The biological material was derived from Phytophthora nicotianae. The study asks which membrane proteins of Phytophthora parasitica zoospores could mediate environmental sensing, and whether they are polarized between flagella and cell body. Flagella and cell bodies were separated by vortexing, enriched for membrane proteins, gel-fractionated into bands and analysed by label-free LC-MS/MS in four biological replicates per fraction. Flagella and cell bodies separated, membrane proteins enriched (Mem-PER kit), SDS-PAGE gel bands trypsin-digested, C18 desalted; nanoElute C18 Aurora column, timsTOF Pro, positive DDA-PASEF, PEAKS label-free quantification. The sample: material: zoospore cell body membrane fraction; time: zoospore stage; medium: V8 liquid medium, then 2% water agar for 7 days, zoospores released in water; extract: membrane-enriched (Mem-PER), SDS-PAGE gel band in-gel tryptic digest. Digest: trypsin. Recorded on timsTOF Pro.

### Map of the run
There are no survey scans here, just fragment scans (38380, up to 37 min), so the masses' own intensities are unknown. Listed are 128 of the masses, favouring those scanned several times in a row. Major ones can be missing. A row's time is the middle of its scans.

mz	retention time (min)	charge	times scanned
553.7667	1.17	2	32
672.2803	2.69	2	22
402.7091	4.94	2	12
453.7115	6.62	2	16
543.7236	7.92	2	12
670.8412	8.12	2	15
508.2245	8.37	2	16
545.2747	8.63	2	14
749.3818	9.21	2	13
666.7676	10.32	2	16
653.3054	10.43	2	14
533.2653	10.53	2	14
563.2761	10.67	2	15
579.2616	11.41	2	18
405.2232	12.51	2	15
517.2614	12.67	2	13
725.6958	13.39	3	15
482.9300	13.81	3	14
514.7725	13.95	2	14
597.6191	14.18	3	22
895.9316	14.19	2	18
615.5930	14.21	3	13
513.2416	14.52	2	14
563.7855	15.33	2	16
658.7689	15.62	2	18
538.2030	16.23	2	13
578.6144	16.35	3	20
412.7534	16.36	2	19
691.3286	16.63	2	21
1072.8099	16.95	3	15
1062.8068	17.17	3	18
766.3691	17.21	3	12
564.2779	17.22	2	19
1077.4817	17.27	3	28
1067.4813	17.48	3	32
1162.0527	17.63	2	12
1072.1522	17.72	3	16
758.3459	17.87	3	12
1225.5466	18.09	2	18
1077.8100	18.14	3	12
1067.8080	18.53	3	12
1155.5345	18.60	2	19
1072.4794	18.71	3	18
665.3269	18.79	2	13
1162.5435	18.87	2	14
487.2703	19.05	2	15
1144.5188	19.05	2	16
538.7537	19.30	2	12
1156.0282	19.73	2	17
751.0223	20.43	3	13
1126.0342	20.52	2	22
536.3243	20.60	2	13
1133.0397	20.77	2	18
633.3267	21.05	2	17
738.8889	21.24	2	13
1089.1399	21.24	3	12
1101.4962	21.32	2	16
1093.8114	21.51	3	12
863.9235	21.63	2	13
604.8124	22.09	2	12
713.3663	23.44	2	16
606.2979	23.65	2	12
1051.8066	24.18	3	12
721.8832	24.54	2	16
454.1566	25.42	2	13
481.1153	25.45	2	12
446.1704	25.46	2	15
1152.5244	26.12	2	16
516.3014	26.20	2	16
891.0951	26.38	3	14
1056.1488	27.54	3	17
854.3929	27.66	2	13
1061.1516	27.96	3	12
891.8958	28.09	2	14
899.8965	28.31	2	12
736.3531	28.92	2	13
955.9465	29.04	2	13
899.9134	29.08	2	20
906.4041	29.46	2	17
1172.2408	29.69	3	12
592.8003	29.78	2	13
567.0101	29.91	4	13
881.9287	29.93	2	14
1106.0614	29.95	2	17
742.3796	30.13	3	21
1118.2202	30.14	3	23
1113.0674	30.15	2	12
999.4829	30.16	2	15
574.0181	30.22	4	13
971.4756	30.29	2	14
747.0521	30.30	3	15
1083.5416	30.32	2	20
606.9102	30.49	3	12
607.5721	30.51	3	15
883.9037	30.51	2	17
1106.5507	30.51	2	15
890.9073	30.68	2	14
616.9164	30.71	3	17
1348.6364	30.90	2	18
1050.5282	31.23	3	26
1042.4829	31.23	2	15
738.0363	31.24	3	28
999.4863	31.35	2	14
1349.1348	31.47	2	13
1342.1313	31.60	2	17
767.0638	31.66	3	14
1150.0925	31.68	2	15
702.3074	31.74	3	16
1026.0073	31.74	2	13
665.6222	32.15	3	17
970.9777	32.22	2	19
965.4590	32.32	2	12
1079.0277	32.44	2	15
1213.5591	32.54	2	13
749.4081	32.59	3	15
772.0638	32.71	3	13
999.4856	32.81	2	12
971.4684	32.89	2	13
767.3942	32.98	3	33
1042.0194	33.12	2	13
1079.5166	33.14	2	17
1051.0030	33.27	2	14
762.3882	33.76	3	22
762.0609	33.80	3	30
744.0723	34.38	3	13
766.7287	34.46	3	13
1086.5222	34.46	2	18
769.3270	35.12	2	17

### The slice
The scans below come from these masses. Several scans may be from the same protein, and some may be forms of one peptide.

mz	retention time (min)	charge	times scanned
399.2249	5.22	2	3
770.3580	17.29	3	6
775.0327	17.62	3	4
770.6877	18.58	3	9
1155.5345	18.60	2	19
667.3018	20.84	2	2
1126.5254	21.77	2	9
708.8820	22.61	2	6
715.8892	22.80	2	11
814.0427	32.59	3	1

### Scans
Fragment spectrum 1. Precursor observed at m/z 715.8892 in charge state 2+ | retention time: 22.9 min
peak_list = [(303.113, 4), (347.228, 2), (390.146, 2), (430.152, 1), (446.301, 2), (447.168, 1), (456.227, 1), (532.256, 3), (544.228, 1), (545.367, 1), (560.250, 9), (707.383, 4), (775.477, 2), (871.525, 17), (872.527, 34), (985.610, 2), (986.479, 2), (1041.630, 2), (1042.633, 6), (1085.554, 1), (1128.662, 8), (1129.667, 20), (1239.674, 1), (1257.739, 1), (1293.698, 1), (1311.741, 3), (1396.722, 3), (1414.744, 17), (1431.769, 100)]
Ions assigned:
347.23: y3 +TVK
446.30: y4 +V
545.37: y5 +V
871.53: y8 +PTQ
1041.63: y10 +GL
1128.66: y11 +S
303.11: b2 +C(+71.04)Q
390.15: b3 +S
447.17: b4 +G
560.25: b5 +L
532.26: a5
707.38: prec-NH3(2+)
Call: C(+71.04)QSGLPTQVVTVK
Estimated confidence: 75%

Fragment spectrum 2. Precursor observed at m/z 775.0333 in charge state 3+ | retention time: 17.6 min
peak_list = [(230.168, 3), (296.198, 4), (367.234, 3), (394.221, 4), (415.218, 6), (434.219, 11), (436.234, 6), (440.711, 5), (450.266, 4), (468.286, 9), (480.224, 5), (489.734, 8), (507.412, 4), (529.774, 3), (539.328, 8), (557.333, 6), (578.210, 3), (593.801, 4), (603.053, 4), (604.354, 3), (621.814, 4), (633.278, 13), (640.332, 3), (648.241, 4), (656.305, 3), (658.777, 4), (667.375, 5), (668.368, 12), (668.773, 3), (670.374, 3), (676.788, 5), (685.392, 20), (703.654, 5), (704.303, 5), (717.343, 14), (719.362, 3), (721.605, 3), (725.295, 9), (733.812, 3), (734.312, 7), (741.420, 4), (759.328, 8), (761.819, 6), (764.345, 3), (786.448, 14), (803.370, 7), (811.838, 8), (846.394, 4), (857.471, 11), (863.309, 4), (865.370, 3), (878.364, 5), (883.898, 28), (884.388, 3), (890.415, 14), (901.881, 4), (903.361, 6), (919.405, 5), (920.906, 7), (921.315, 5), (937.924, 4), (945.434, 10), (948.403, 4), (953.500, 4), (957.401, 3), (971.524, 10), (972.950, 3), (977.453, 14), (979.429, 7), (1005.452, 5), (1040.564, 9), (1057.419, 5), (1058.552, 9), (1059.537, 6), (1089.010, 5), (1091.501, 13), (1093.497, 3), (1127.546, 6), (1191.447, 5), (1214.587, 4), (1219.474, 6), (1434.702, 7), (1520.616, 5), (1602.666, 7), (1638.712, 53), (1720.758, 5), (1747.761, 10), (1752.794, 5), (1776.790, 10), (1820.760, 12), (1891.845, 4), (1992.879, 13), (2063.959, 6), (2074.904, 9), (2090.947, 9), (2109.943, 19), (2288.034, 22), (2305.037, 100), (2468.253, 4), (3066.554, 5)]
Ions assigned:
434.22: y4
890.42: y9
977.45: y10 +S
1091.50: y11 +N
633.28: y12(2+) +C(+71.04)
676.79: y13(2+) +S
733.81: y14(2+) +N
1638.71: y16 +TA
883.90: y17(2+) +Q
919.41: y18(2+) +A
1005.45: y20(2+) +TA
703.65: y21(3+) +V
557.33: b6
685.39: b7 +Q
786.45: b8 +T
857.47: b9 +A
971.52: b10 +N
1058.55: b11 +S
1776.79: b18
480.22: y10-H2O(2+)
725.30: y14-NH3(2+)
1520.62: y15-NH3
1820.76: y18-NH3
1891.85: y19-NH3
1992.88: y20-NH3
2090.95: y21-H2O
296.20: b3-H2O
468.29: b5-H2O
539.33: b6-H2O
667.38: b7-H2O
668.37: b7-NH3
953.50: b10-H2O
1214.59: b12-H2O
Call: LTVTAAQTANSC(+71.04)NSDGNGIADTK
Estimated confidence: 90%

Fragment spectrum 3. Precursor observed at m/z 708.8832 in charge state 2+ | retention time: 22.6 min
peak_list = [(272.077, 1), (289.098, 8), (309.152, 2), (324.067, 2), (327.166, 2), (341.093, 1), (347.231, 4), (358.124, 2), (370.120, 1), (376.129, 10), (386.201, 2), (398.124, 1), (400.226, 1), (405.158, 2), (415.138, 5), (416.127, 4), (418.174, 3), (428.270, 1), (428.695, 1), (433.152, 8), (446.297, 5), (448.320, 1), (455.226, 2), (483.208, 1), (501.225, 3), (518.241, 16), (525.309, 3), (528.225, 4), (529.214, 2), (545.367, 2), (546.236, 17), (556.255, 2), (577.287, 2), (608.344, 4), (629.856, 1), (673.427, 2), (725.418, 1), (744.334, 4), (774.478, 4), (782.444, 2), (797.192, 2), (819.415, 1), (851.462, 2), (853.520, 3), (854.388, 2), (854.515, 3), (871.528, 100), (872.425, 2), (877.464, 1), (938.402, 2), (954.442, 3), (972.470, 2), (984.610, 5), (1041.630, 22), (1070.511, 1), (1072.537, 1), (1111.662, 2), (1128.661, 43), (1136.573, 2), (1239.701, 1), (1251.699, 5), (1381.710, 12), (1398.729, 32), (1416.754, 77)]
Ions assigned:
347.23: y3 +TVK
446.30: y4 +V
545.37: y5 +V
673.43: y6 +Q
774.48: y7 +T
871.53: y8 +P
984.61: y9 +L
1041.63: y10 +G
1128.66: y11 +S
289.10: b2 +C(+57.02)Q
376.13: b3 +S
433.15: b4 +G
546.24: b5 +L
744.33: b7 +PT
853.52: y8-H2O
854.52: y8-NH3
1239.70: y12-NH3
358.12: b3-H2O
415.14: b4-H2O
416.13: b4-NH3
528.23: b5-H2O
529.21: b5-NH3
854.39: b8-H2O
954.44: b9-NH3
405.16: a4
518.24: a5
1416.75: prec
327.17: int(PTQ)
Call: C(+57.02)QSGLPTQVVTVK
Estimated confidence: 99%

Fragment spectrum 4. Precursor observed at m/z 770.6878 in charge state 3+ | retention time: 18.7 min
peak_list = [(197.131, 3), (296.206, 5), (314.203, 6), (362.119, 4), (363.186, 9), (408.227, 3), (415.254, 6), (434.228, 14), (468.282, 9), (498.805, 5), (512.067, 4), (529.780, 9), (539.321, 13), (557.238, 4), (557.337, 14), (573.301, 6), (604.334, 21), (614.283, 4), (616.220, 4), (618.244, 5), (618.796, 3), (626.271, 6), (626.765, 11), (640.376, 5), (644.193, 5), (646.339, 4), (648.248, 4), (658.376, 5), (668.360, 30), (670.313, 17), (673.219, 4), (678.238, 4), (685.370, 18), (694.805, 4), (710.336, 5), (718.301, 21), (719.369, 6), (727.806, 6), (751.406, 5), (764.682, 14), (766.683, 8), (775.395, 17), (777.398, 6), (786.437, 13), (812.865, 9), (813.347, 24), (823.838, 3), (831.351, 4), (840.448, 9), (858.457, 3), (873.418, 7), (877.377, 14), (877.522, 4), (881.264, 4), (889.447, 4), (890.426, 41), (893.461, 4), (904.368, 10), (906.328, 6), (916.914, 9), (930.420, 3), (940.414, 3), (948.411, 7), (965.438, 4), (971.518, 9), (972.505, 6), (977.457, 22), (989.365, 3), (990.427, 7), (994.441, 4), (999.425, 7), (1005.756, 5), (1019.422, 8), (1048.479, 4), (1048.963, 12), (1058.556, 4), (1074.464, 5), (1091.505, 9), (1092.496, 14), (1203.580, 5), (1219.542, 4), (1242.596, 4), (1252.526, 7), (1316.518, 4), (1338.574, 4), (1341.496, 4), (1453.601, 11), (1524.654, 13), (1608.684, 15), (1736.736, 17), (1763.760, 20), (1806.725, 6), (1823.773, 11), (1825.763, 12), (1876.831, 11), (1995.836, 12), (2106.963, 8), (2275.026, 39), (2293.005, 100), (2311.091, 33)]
Relative to scan 2, the neutral mass is about 13.04 Da lighter. Recurring here: scan 2's b6, b8, b10, b11, y4, y9 and y10. Shifted by that mass, divided by the ion's charge: scan 2's b18 to 1763.76, y12(2+) to 626.77, y17(2+) to 877.38.
Ions assigned:
363.19: y3 +DTK
434.23: y4 +A
604.33: y6 +GI
775.40: y8 +GN
890.43: y9 +D
977.46: y10 +S
1092.50: y11 +N(+0.98)
1252.53: y12 +C(+57.02)
626.77: y12(2+)
1453.60: y14 +NS
1524.65: y15 +A
813.35: y16(2+) +T
877.38: y17(2+) +Q
948.41: y19(2+) +AA
1048.48: y21(2+) +VT
314.20: b3 +LTV
415.25: b4 +T
557.34: b6 +AA
786.44: b8 +QT
971.52: b10 +AN
1058.56: b11 +S
1763.76: b18
1876.83: b19 +I
1074.46: y11-H2O
618.24: y12-NH3(2+)
718.30: y14-H2O(2+)
1608.68: y16-NH3
1736.74: y17-NH3
1806.73: y18-H2O
904.37: y18-NH3(2+)
990.43: y20-NH3(2+)
197.13: b2-H2O
468.28: b5-H2O
539.32: b6-H2O
668.36: b7-NH3
840.45: b9-NH3
764.68: prec-H2O(3+)
Call: LTVTAAQTANSC(+57.02)N(+0.98)SDGNGIADTK
Estimated confidence: 85%
Next best: LTVTAAQTAN(+0.98)SC(+57.02)NSDGNGIADTK [15%]
Same sequence; the site is what is uncertain.

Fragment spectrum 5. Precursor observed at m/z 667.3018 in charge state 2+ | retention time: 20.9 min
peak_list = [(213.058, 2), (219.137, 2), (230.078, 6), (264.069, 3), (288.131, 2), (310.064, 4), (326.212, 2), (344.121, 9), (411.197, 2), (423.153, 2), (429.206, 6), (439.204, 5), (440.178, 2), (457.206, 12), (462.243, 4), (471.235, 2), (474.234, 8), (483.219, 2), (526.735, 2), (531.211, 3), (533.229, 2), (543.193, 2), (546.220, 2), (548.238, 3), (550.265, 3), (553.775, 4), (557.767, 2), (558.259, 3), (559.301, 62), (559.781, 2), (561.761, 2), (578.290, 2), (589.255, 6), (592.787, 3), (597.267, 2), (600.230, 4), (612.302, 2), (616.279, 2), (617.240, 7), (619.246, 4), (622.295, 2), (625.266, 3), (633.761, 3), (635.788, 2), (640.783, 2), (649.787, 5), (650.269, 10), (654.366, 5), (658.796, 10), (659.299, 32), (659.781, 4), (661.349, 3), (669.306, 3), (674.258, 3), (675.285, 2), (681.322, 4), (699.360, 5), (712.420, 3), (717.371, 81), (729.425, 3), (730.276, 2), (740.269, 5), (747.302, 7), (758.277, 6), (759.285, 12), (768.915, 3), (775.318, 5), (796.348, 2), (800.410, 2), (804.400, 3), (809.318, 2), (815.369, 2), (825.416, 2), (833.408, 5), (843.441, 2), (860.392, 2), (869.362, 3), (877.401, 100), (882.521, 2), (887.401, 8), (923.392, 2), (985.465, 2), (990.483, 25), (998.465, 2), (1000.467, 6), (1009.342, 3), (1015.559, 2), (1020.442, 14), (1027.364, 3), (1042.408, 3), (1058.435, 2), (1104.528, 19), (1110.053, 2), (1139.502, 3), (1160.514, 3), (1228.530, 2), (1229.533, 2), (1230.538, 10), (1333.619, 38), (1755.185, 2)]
Ions assigned:
462.24: y3 +WTR
559.30: y4 +P
717.37: y6 +GT
877.40: y7 +C(+57.02)
439.20: y7(2+)
990.48: y8 +L
1104.53: y9 +N
230.08: b2 +ND
344.12: b3 +N
457.21: b4 +L
617.24: b5 +C(+57.02)
674.26: b6 +G
1058.44: b9 +TPW
699.36: y6-H2O
440.18: b4-NH3
758.28: b7-NH3
658.80: prec-NH3(2+)
Call: NDNLC(+57.02)GTPWTR
Estimated confidence: 99%

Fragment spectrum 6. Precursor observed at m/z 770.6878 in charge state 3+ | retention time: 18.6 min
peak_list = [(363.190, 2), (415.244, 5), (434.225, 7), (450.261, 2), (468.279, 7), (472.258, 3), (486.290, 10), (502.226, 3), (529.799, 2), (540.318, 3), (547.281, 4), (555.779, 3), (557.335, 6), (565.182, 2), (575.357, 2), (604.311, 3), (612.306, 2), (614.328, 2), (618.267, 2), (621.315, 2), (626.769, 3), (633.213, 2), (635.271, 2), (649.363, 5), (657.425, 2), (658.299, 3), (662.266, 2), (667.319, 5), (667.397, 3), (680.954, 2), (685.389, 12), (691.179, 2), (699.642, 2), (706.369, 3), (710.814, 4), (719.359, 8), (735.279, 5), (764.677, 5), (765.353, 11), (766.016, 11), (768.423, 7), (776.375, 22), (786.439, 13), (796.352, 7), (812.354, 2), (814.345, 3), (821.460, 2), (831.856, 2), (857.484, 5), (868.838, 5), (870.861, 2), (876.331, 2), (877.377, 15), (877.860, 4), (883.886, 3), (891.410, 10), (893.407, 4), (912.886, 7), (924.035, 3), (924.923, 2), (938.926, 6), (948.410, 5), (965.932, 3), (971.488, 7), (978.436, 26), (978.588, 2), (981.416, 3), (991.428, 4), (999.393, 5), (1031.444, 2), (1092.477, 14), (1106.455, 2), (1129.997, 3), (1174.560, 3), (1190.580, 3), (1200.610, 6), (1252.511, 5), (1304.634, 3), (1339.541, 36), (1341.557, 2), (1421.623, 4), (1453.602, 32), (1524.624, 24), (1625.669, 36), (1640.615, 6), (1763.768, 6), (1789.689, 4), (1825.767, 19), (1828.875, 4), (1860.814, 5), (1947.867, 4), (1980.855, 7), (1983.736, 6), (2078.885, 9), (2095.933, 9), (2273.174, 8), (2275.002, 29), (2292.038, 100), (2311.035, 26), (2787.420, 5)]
The same precursor as scan 4 and at about the same time. A modification may sit on another residue here, which would move the fragments between the two sites. The peaks in common include that scan's y4, y11, y12, y12(2+), y14, y15, y17(2+) and y19(2+).
Ions assigned:
363.19: y3 +DTK
434.23: y4 +A
719.36: y7 +N(+0.98)GI
776.38: y8 +G
891.41: y9 +D
978.44: y10 +S
1092.48: y11 +N
1252.51: y12 +C(+57.02)
626.77: y12(2+)
1339.54: y13 +S
1453.60: y14 +N
1524.62: y15 +A
1625.67: y16 +T
877.38: y17(2+) +Q
912.89: y18(2+) +A
948.41: y19(2+) +A
2095.93: y21 +VT
486.29: b5
557.34: b6 +A
685.39: b7 +Q
786.44: b8 +T
857.48: b9 +A
1763.77: b18
1947.87: b20 +IA
868.84: y17-NH3(2+)
2078.89: y21-NH3
468.28: b5-H2O
768.42: b8-H2O
764.68: prec-H2O(3+)
Call: LTVTAAQTANSC(+57.02)NSDGN(+0.98)GIADTK
Estimated confidence: 95%

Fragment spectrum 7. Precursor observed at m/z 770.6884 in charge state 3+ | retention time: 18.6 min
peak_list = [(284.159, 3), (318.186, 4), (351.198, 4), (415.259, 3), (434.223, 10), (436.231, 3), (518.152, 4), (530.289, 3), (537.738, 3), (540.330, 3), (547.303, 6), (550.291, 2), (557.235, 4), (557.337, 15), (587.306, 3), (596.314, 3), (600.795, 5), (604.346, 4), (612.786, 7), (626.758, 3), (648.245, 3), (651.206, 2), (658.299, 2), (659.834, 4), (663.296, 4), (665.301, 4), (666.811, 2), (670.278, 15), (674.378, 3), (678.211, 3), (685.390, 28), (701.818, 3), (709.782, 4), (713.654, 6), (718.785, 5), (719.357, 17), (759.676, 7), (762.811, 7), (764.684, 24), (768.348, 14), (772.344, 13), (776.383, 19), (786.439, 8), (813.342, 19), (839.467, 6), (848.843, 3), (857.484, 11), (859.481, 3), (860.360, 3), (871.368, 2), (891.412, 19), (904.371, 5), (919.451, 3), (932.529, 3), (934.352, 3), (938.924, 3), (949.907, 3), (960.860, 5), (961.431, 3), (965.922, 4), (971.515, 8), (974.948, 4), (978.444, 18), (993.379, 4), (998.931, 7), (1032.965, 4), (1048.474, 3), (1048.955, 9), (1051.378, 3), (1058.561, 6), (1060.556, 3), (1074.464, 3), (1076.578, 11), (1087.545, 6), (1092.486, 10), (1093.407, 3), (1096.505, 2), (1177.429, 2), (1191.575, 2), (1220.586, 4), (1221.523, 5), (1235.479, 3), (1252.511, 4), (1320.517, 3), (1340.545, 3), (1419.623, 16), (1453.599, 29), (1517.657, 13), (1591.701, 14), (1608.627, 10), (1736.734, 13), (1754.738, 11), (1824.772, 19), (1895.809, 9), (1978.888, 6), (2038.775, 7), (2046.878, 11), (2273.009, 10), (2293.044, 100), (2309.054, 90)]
The same precursor as scan 4 and at about the same time. A modification may sit on another residue here, which would move the fragments between the two sites. The peaks in common include scan 4's b11, y4, y11, y12, y12(2+), y14, y16(2+) and y21(2+).
Ions assigned:
434.22: y4
547.30: y5 +I
719.36: y7 +N(+0.98)G
776.38: y8 +G
891.41: y9 +D
978.44: y10 +S
1092.49: y11 +N
1252.51: y12 +C(+57.02)
626.76: y12(2+)
670.28: y13(2+) +S
1453.60: y14 +N
762.81: y15(2+) +A
813.34: y16(2+) +T
1824.77: y18 +AQ
1895.81: y19 +A
998.93: y20(2+) +T
1048.47: y21(2+) +V
415.26: b4
557.34: b6 +AA
685.39: b7 +Q
786.44: b8 +T
857.48: b9 +A
971.52: b10 +N
1058.56: b11 +S
1591.70: b16
530.29: y5-NH3
587.31: y6-NH3
1074.46: y11-H2O
537.74: y11-H2O(2+)
1235.48: y12-NH3
718.79: y14-NH3(2+)
1608.63: y16-NH3
1736.73: y17-NH3
904.37: y18-NH3(2+)
839.47: b9-H2O
1517.66: b15-NH3
764.68: prec-H2O(3+)
Call: LTVTAAQTANSC(+57.02)NSDGN(+0.98)GIADTK
Estimated confidence: 95%

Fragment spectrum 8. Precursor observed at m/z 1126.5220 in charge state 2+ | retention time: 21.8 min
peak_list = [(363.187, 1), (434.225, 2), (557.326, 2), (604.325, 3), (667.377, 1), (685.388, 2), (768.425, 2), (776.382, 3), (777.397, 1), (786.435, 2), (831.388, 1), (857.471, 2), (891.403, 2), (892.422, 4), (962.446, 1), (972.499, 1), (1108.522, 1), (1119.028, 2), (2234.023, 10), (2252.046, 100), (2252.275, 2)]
Compared with scan 4, the neutral mass is about 58.01 Da lighter. Shared peaks include scan 4's b6, b8, y3, y4 and y6.
Ions assigned:
363.19: y3 +DTK
434.23: y4 +A
604.33: y6 +GI
557.33: b6
685.39: b7 +Q
786.44: b8 +T
857.47: b9 +A
667.38: b7-H2O
768.43: b8-H2O
2252.05: prec
Call: LTVTAAQTANSCNSDGNGIADTK
Estimated confidence: 90%

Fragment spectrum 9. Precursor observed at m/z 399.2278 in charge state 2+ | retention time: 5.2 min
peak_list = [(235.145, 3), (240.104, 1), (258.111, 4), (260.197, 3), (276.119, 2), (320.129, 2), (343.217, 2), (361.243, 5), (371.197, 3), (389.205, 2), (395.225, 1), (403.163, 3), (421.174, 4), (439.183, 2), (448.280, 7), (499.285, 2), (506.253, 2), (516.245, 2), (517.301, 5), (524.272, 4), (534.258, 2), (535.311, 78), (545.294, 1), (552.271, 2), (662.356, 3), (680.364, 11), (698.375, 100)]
Ions assigned:
260.20: y2 +LK
361.24: y3 +T
448.28: y4 +S
535.31: y5 +S
698.38: y6 +Y
517.30: y5-H2O
680.36: y6-H2O
235.15: a2
258.11: int(SST-H2O)
276.12: int(SST)
389.21: int(SSTL)
439.18: int(YSST)
Call: VYSSTLK
Estimated confidence: 95%

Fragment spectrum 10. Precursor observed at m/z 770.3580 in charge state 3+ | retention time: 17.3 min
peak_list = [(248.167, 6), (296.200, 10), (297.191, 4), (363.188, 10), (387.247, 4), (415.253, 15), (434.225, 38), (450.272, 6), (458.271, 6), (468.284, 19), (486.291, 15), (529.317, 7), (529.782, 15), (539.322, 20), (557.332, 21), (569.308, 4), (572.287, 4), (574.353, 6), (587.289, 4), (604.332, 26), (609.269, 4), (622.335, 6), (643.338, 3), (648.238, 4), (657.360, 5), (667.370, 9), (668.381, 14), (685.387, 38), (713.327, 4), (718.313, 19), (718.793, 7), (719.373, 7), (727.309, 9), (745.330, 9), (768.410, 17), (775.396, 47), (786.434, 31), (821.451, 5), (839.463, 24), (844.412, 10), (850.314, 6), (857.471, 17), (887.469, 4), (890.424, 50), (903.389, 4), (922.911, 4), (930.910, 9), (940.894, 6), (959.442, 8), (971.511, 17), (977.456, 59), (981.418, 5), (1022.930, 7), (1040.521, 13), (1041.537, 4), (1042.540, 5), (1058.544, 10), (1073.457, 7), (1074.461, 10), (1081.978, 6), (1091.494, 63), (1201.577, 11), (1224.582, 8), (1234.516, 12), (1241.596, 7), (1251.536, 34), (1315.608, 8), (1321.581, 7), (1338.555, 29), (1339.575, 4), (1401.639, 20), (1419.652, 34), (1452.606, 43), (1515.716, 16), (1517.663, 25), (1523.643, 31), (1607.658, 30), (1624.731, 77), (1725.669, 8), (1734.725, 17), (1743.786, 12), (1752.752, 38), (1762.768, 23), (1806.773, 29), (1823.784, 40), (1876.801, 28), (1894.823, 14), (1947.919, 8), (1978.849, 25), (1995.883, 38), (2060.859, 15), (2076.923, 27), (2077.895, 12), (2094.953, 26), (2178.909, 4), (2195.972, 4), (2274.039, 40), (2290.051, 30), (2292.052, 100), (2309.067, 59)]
Against scan 8, this peptide measures about 57.02 Da heavier. The peaks in common include scan 8's b6, b7, b8, b9, y3, y4 and y6.
Ions assigned:
363.19: y3 +DTK
434.23: y4 +A
604.33: y6 +GI
775.40: y8 +GN
890.42: y9 +D
977.46: y10 +S
1091.49: y11 +N
1251.54: y12 +C(+57.02)
1338.56: y13 +S
1452.61: y14 +N
1523.64: y15 +A
1752.75: y17 +QT
1823.78: y18 +A
1894.82: y19 +A
1995.88: y20 +T
2094.95: y21 +V
2195.97: y22 +T
415.25: b4
486.29: b5 +A
557.33: b6 +A
685.39: b7 +Q
786.43: b8 +T
857.47: b9 +A
971.51: b10 +N
1058.54: b11 +S
1419.65: b14 +C(+57.02)NS
1762.77: b18
959.44: y10-H2O
1074.46: y11-NH3
1234.52: y12-NH3
1607.66: y16-NH3
1734.73: y17-H2O
1806.77: y18-NH3
903.39: y18-H2O(2+)
1876.80: y19-H2O
1978.85: y20-NH3
2076.92: y21-H2O
2077.90: y21-NH3
296.20: b3-H2O
468.28: b5-H2O
539.32: b6-H2O
667.37: b7-H2O
839.46: b9-H2O
1040.52: b11-H2O
1041.54: b11-NH3
1315.61: b13-NH3
1401.64: b14-H2O
1517.66: b15-NH3
2309.07: prec
1042.54: b11-NH3 13C
Call: LTVTAAQTANSC(+57.02)NSDGNGIADTK
Estimated confidence: 99%

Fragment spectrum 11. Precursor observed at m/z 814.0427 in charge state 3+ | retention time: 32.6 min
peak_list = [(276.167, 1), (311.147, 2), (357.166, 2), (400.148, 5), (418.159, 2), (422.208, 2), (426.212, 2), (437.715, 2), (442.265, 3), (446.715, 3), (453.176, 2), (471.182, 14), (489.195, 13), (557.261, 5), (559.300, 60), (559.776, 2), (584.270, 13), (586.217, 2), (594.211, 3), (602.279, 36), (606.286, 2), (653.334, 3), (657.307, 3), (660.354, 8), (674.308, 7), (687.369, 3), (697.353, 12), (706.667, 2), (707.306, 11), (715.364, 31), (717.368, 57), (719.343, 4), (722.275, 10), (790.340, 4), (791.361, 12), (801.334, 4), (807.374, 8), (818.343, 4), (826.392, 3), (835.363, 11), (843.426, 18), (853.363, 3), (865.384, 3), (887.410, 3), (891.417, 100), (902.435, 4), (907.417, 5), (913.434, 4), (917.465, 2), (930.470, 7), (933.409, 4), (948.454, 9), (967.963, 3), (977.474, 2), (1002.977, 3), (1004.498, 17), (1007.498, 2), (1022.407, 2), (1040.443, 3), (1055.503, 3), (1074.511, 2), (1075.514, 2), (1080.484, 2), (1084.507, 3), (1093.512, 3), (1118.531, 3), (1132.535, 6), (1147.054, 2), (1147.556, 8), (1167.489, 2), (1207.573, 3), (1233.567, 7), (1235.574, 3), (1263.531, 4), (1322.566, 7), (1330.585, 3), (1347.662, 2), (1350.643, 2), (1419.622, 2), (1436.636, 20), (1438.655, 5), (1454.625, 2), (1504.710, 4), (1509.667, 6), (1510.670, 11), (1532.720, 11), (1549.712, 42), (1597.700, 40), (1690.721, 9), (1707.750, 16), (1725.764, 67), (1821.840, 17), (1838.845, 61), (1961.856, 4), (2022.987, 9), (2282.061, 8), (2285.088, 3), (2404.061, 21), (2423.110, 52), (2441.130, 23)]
Ions assigned:
276.17: y2 +TR
559.30: y4 +PW
660.35: y5 +T
717.37: y6 +G
891.42: y7 +C(+71.04)
1004.50: y8 +L
1118.53: y9 +N
559.78: y9(2+)
1233.57: y10 +D
674.31: y11(2+) +N
1510.67: y12 +Y
1597.70: y13 +S
1725.76: y14 +Q
1838.85: y15 +I
2022.99: y17 +AI
1055.50: y18(2+) +S
2282.06: y20 +DG
418.16: b5
489.20: b6 +A
602.28: b7 +I
715.36: b8 +I
843.43: b9 +Q
930.47: b10 +S
1093.51: b11 +Y
1207.57: b12 +N
1322.57: b13 +D
1436.64: b14 +N
1549.71: b15 +L
1330.59: y11-NH3
790.34: y13-H2O(2+)
1707.75: y14-H2O
1821.84: y15-NH3
967.96: y16-NH3(2+)
1002.98: y17-H2O(2+)
1132.54: y20-H2O(2+)
400.15: b5-H2O
471.18: b6-H2O
584.27: b7-H2O
697.35: b8-H2O
826.39: b9-NH3
913.43: b10-NH3
1075.51: b11-H2O
1419.62: b14-NH3
1961.86: b19-NH3
687.37: a8
442.27: int(IIQS)
Call: SADGSAIIQSYNDNLC(+71.04)GTPWTR
Estimated confidence: 90%

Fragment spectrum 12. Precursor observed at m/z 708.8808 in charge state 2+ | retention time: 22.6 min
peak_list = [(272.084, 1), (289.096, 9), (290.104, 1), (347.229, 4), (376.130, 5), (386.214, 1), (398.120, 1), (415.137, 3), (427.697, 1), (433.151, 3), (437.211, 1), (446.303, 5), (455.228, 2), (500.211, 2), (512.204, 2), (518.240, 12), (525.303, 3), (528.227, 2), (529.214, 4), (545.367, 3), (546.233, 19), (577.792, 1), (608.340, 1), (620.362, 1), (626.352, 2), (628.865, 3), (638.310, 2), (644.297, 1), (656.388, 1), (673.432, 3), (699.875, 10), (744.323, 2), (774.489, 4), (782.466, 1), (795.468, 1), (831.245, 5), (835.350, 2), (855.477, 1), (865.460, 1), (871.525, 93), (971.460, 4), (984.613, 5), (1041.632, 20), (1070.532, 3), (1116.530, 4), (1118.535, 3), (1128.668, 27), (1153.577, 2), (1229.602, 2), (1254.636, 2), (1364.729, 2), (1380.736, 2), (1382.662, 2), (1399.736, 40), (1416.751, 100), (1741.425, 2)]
Same precursor as scan 3 and at about the same time. Recurring here: that scan's y3, y4, y5, y6, y8, y9, y10 and y11.
Ions assigned:
347.23: y3 +TVK
446.30: y4 +V
545.37: y5 +V
673.43: y6 +Q
871.53: y8 +PT
984.61: y9 +L
1041.63: y10 +G
1128.67: y11 +S
628.87: y12(2+) +Q
289.10: b2 +C(+57.02)Q
376.13: b3 +S
433.15: b4 +G
546.23: b5 +L
971.46: b9
1070.53: b10 +V
415.14: b4-H2O
528.23: b5-H2O
529.21: b5-NH3
1153.58: b11-H2O
518.24: a5
699.88: prec-H2O(2+)
1416.75: prec
525.30: int(PTQVV)
626.35: int(PTQVVT)
Call: C(+57.02)QSGLPTQVVTVK
Estimated confidence: 99%

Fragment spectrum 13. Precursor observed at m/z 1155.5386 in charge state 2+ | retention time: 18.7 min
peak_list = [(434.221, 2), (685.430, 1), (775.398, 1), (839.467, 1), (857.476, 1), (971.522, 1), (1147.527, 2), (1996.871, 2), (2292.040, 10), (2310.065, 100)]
Ions assigned:
434.22: y4
775.40: y8
857.48: b9
971.52: b10 +N
839.47: b9-H2O
Call: LTVTAAQTANSC(+57.02)NSDGNGIADTK picked at isotope +1
Estimated confidence: 35%
Next best: LTVTAAQTANSC(+57.02)N(+0.98)SDGNGIADTK [15%]
The extra dalton could be deamidation or an isotope peak.

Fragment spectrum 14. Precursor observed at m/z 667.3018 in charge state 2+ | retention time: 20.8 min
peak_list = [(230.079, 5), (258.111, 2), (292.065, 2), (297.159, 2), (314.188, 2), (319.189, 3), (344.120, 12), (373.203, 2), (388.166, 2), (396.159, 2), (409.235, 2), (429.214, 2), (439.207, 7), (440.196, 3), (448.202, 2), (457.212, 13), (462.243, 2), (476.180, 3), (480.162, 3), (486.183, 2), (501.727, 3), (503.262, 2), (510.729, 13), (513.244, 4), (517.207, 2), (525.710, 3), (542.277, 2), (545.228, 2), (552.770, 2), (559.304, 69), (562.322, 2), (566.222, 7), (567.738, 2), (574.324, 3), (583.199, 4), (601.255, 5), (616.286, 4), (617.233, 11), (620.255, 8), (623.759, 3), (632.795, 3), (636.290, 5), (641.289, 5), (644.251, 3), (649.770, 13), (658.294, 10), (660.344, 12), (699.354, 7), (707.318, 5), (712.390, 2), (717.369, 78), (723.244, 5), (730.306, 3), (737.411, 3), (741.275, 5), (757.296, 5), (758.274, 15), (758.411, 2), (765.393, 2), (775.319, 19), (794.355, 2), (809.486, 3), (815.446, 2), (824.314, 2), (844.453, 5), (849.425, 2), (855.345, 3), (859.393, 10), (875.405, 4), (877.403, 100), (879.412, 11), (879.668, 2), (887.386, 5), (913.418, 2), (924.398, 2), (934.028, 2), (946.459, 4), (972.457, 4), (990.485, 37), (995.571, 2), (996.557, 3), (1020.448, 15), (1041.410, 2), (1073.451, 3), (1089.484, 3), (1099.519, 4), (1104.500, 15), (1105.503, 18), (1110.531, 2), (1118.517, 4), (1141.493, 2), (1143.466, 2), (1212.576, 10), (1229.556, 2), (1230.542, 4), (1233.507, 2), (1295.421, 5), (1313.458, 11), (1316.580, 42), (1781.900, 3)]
Same precursor as scan 5 and at about the same time. Shared peaks include scan 5's b4, b5, y3, y4, y6, y7, y7(2+) and y8.
Ions assigned:
462.24: y3 +WTR
559.30: y4 +P
660.34: y5 +T
717.37: y6 +G
877.40: y7 +C(+57.02)
439.21: y7(2+)
990.49: y8 +L
552.77: y9(2+) +N
230.08: b2 +ND
344.12: b3 +N
457.21: b4 +L
617.23: b5 +C(+57.02)
775.32: b7 +GT
542.28: y4-NH3
699.35: y6-H2O
859.39: y7-H2O
972.46: y8-H2O
757.30: b7-H2O
758.27: b7-NH3
855.35: b8-NH3
1041.41: b9-NH3
1141.49: b10-H2O
429.21: a4
658.29: prec-H2O(2+)
388.17: int(NLC(+57.02))
Call: NDNLC(+57.02)GTPWTR
Estimated confidence: 99%

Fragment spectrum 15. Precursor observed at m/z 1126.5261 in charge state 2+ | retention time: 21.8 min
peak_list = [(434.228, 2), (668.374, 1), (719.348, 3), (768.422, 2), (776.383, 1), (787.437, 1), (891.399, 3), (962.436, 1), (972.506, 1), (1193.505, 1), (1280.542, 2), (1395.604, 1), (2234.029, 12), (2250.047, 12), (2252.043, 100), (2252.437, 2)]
Ions assigned:
434.23: y4
1395.60: y14
668.37: b7-NH3
768.42: b8-H2O
2252.04: prec
Call: LTVTAAQTANSCNSDGNGIADTK
Estimated confidence: 60%

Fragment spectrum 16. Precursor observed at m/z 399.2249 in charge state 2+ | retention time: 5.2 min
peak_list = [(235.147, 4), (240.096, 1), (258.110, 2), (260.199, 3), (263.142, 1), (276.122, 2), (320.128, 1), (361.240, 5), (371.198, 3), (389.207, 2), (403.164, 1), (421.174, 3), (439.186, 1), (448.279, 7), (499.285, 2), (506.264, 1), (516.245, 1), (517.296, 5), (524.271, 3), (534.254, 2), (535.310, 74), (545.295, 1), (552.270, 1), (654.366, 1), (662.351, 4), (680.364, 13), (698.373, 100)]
Same precursor as scan 9 and at about the same time. The peaks in common include that scan's y2, y3, y4, y5 and y6.
Ions assigned:
260.20: y2 +LK
361.24: y3 +T
448.28: y4 +S
535.31: y5 +S
698.37: y6 +Y
263.14: b2 +VY
517.30: y5-H2O
680.36: y6-H2O
235.15: a2
258.11: int(SST-H2O)
276.12: int(SST)
389.21: int(SSTL)
439.19: int(YSST)
Call: VYSSTLK
Estimated confidence: 95%

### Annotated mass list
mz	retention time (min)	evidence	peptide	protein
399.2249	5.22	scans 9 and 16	VYSSTLK	Uncharacterized protein (A0A0W8CW84)
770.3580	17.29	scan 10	LTVTAAQTANSC(+57.02)NSDGNGIADTK	Uncharacterized protein (A0A0W8CW84)
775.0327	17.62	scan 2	LTVTAAQTANSC(+71.04)NSDGNGIADTK	Uncharacterized protein (A0A0W8CW84)
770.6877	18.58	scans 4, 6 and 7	LTVTAAQTANSC(+57.02)NSDGN(+0.98)GIADTK	Uncharacterized protein (A0A0W8CW84)
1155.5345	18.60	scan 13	LTVTAAQTANSC(+57.02)NSDGNGIADTK picked at isotope +1 (only a guess)	Uncharacterized protein (A0A0W8CW84), if the peptide is right
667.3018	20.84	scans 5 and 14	NDNLC(+57.02)GTPWTR	Uncharacterized protein (A0A0W8CW84)
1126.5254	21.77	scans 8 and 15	LTVTAAQTANSCNSDGNGIADTK	Uncharacterized protein (A0A0W8CW84)
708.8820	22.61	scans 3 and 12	C(+57.02)QSGLPTQVVTVK	Uncharacterized protein (A0A0W8CW84)
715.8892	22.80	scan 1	C(+71.04)QSGLPTQVVTVK (uncertain)	Uncharacterized protein (A0A0W8CW84), if the peptide is right
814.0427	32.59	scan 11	SADGSAIIQSYNDNLC(+71.04)GTPWTR	Uncharacterized protein (A0A0W8CW84)

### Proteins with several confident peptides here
- Scans 2, 3, 4, 5, 6, 7, 8, 9, 10, 11, 12, 14 and 16: 5 peptides of Uncharacterized protein (AM587_10004340, A0A0W8CW84). These scans cover residues 2254-2298, 2308-2314 and 2322-2334 of its 3014 residues. Scans 1, 13 and 15 may belong here too.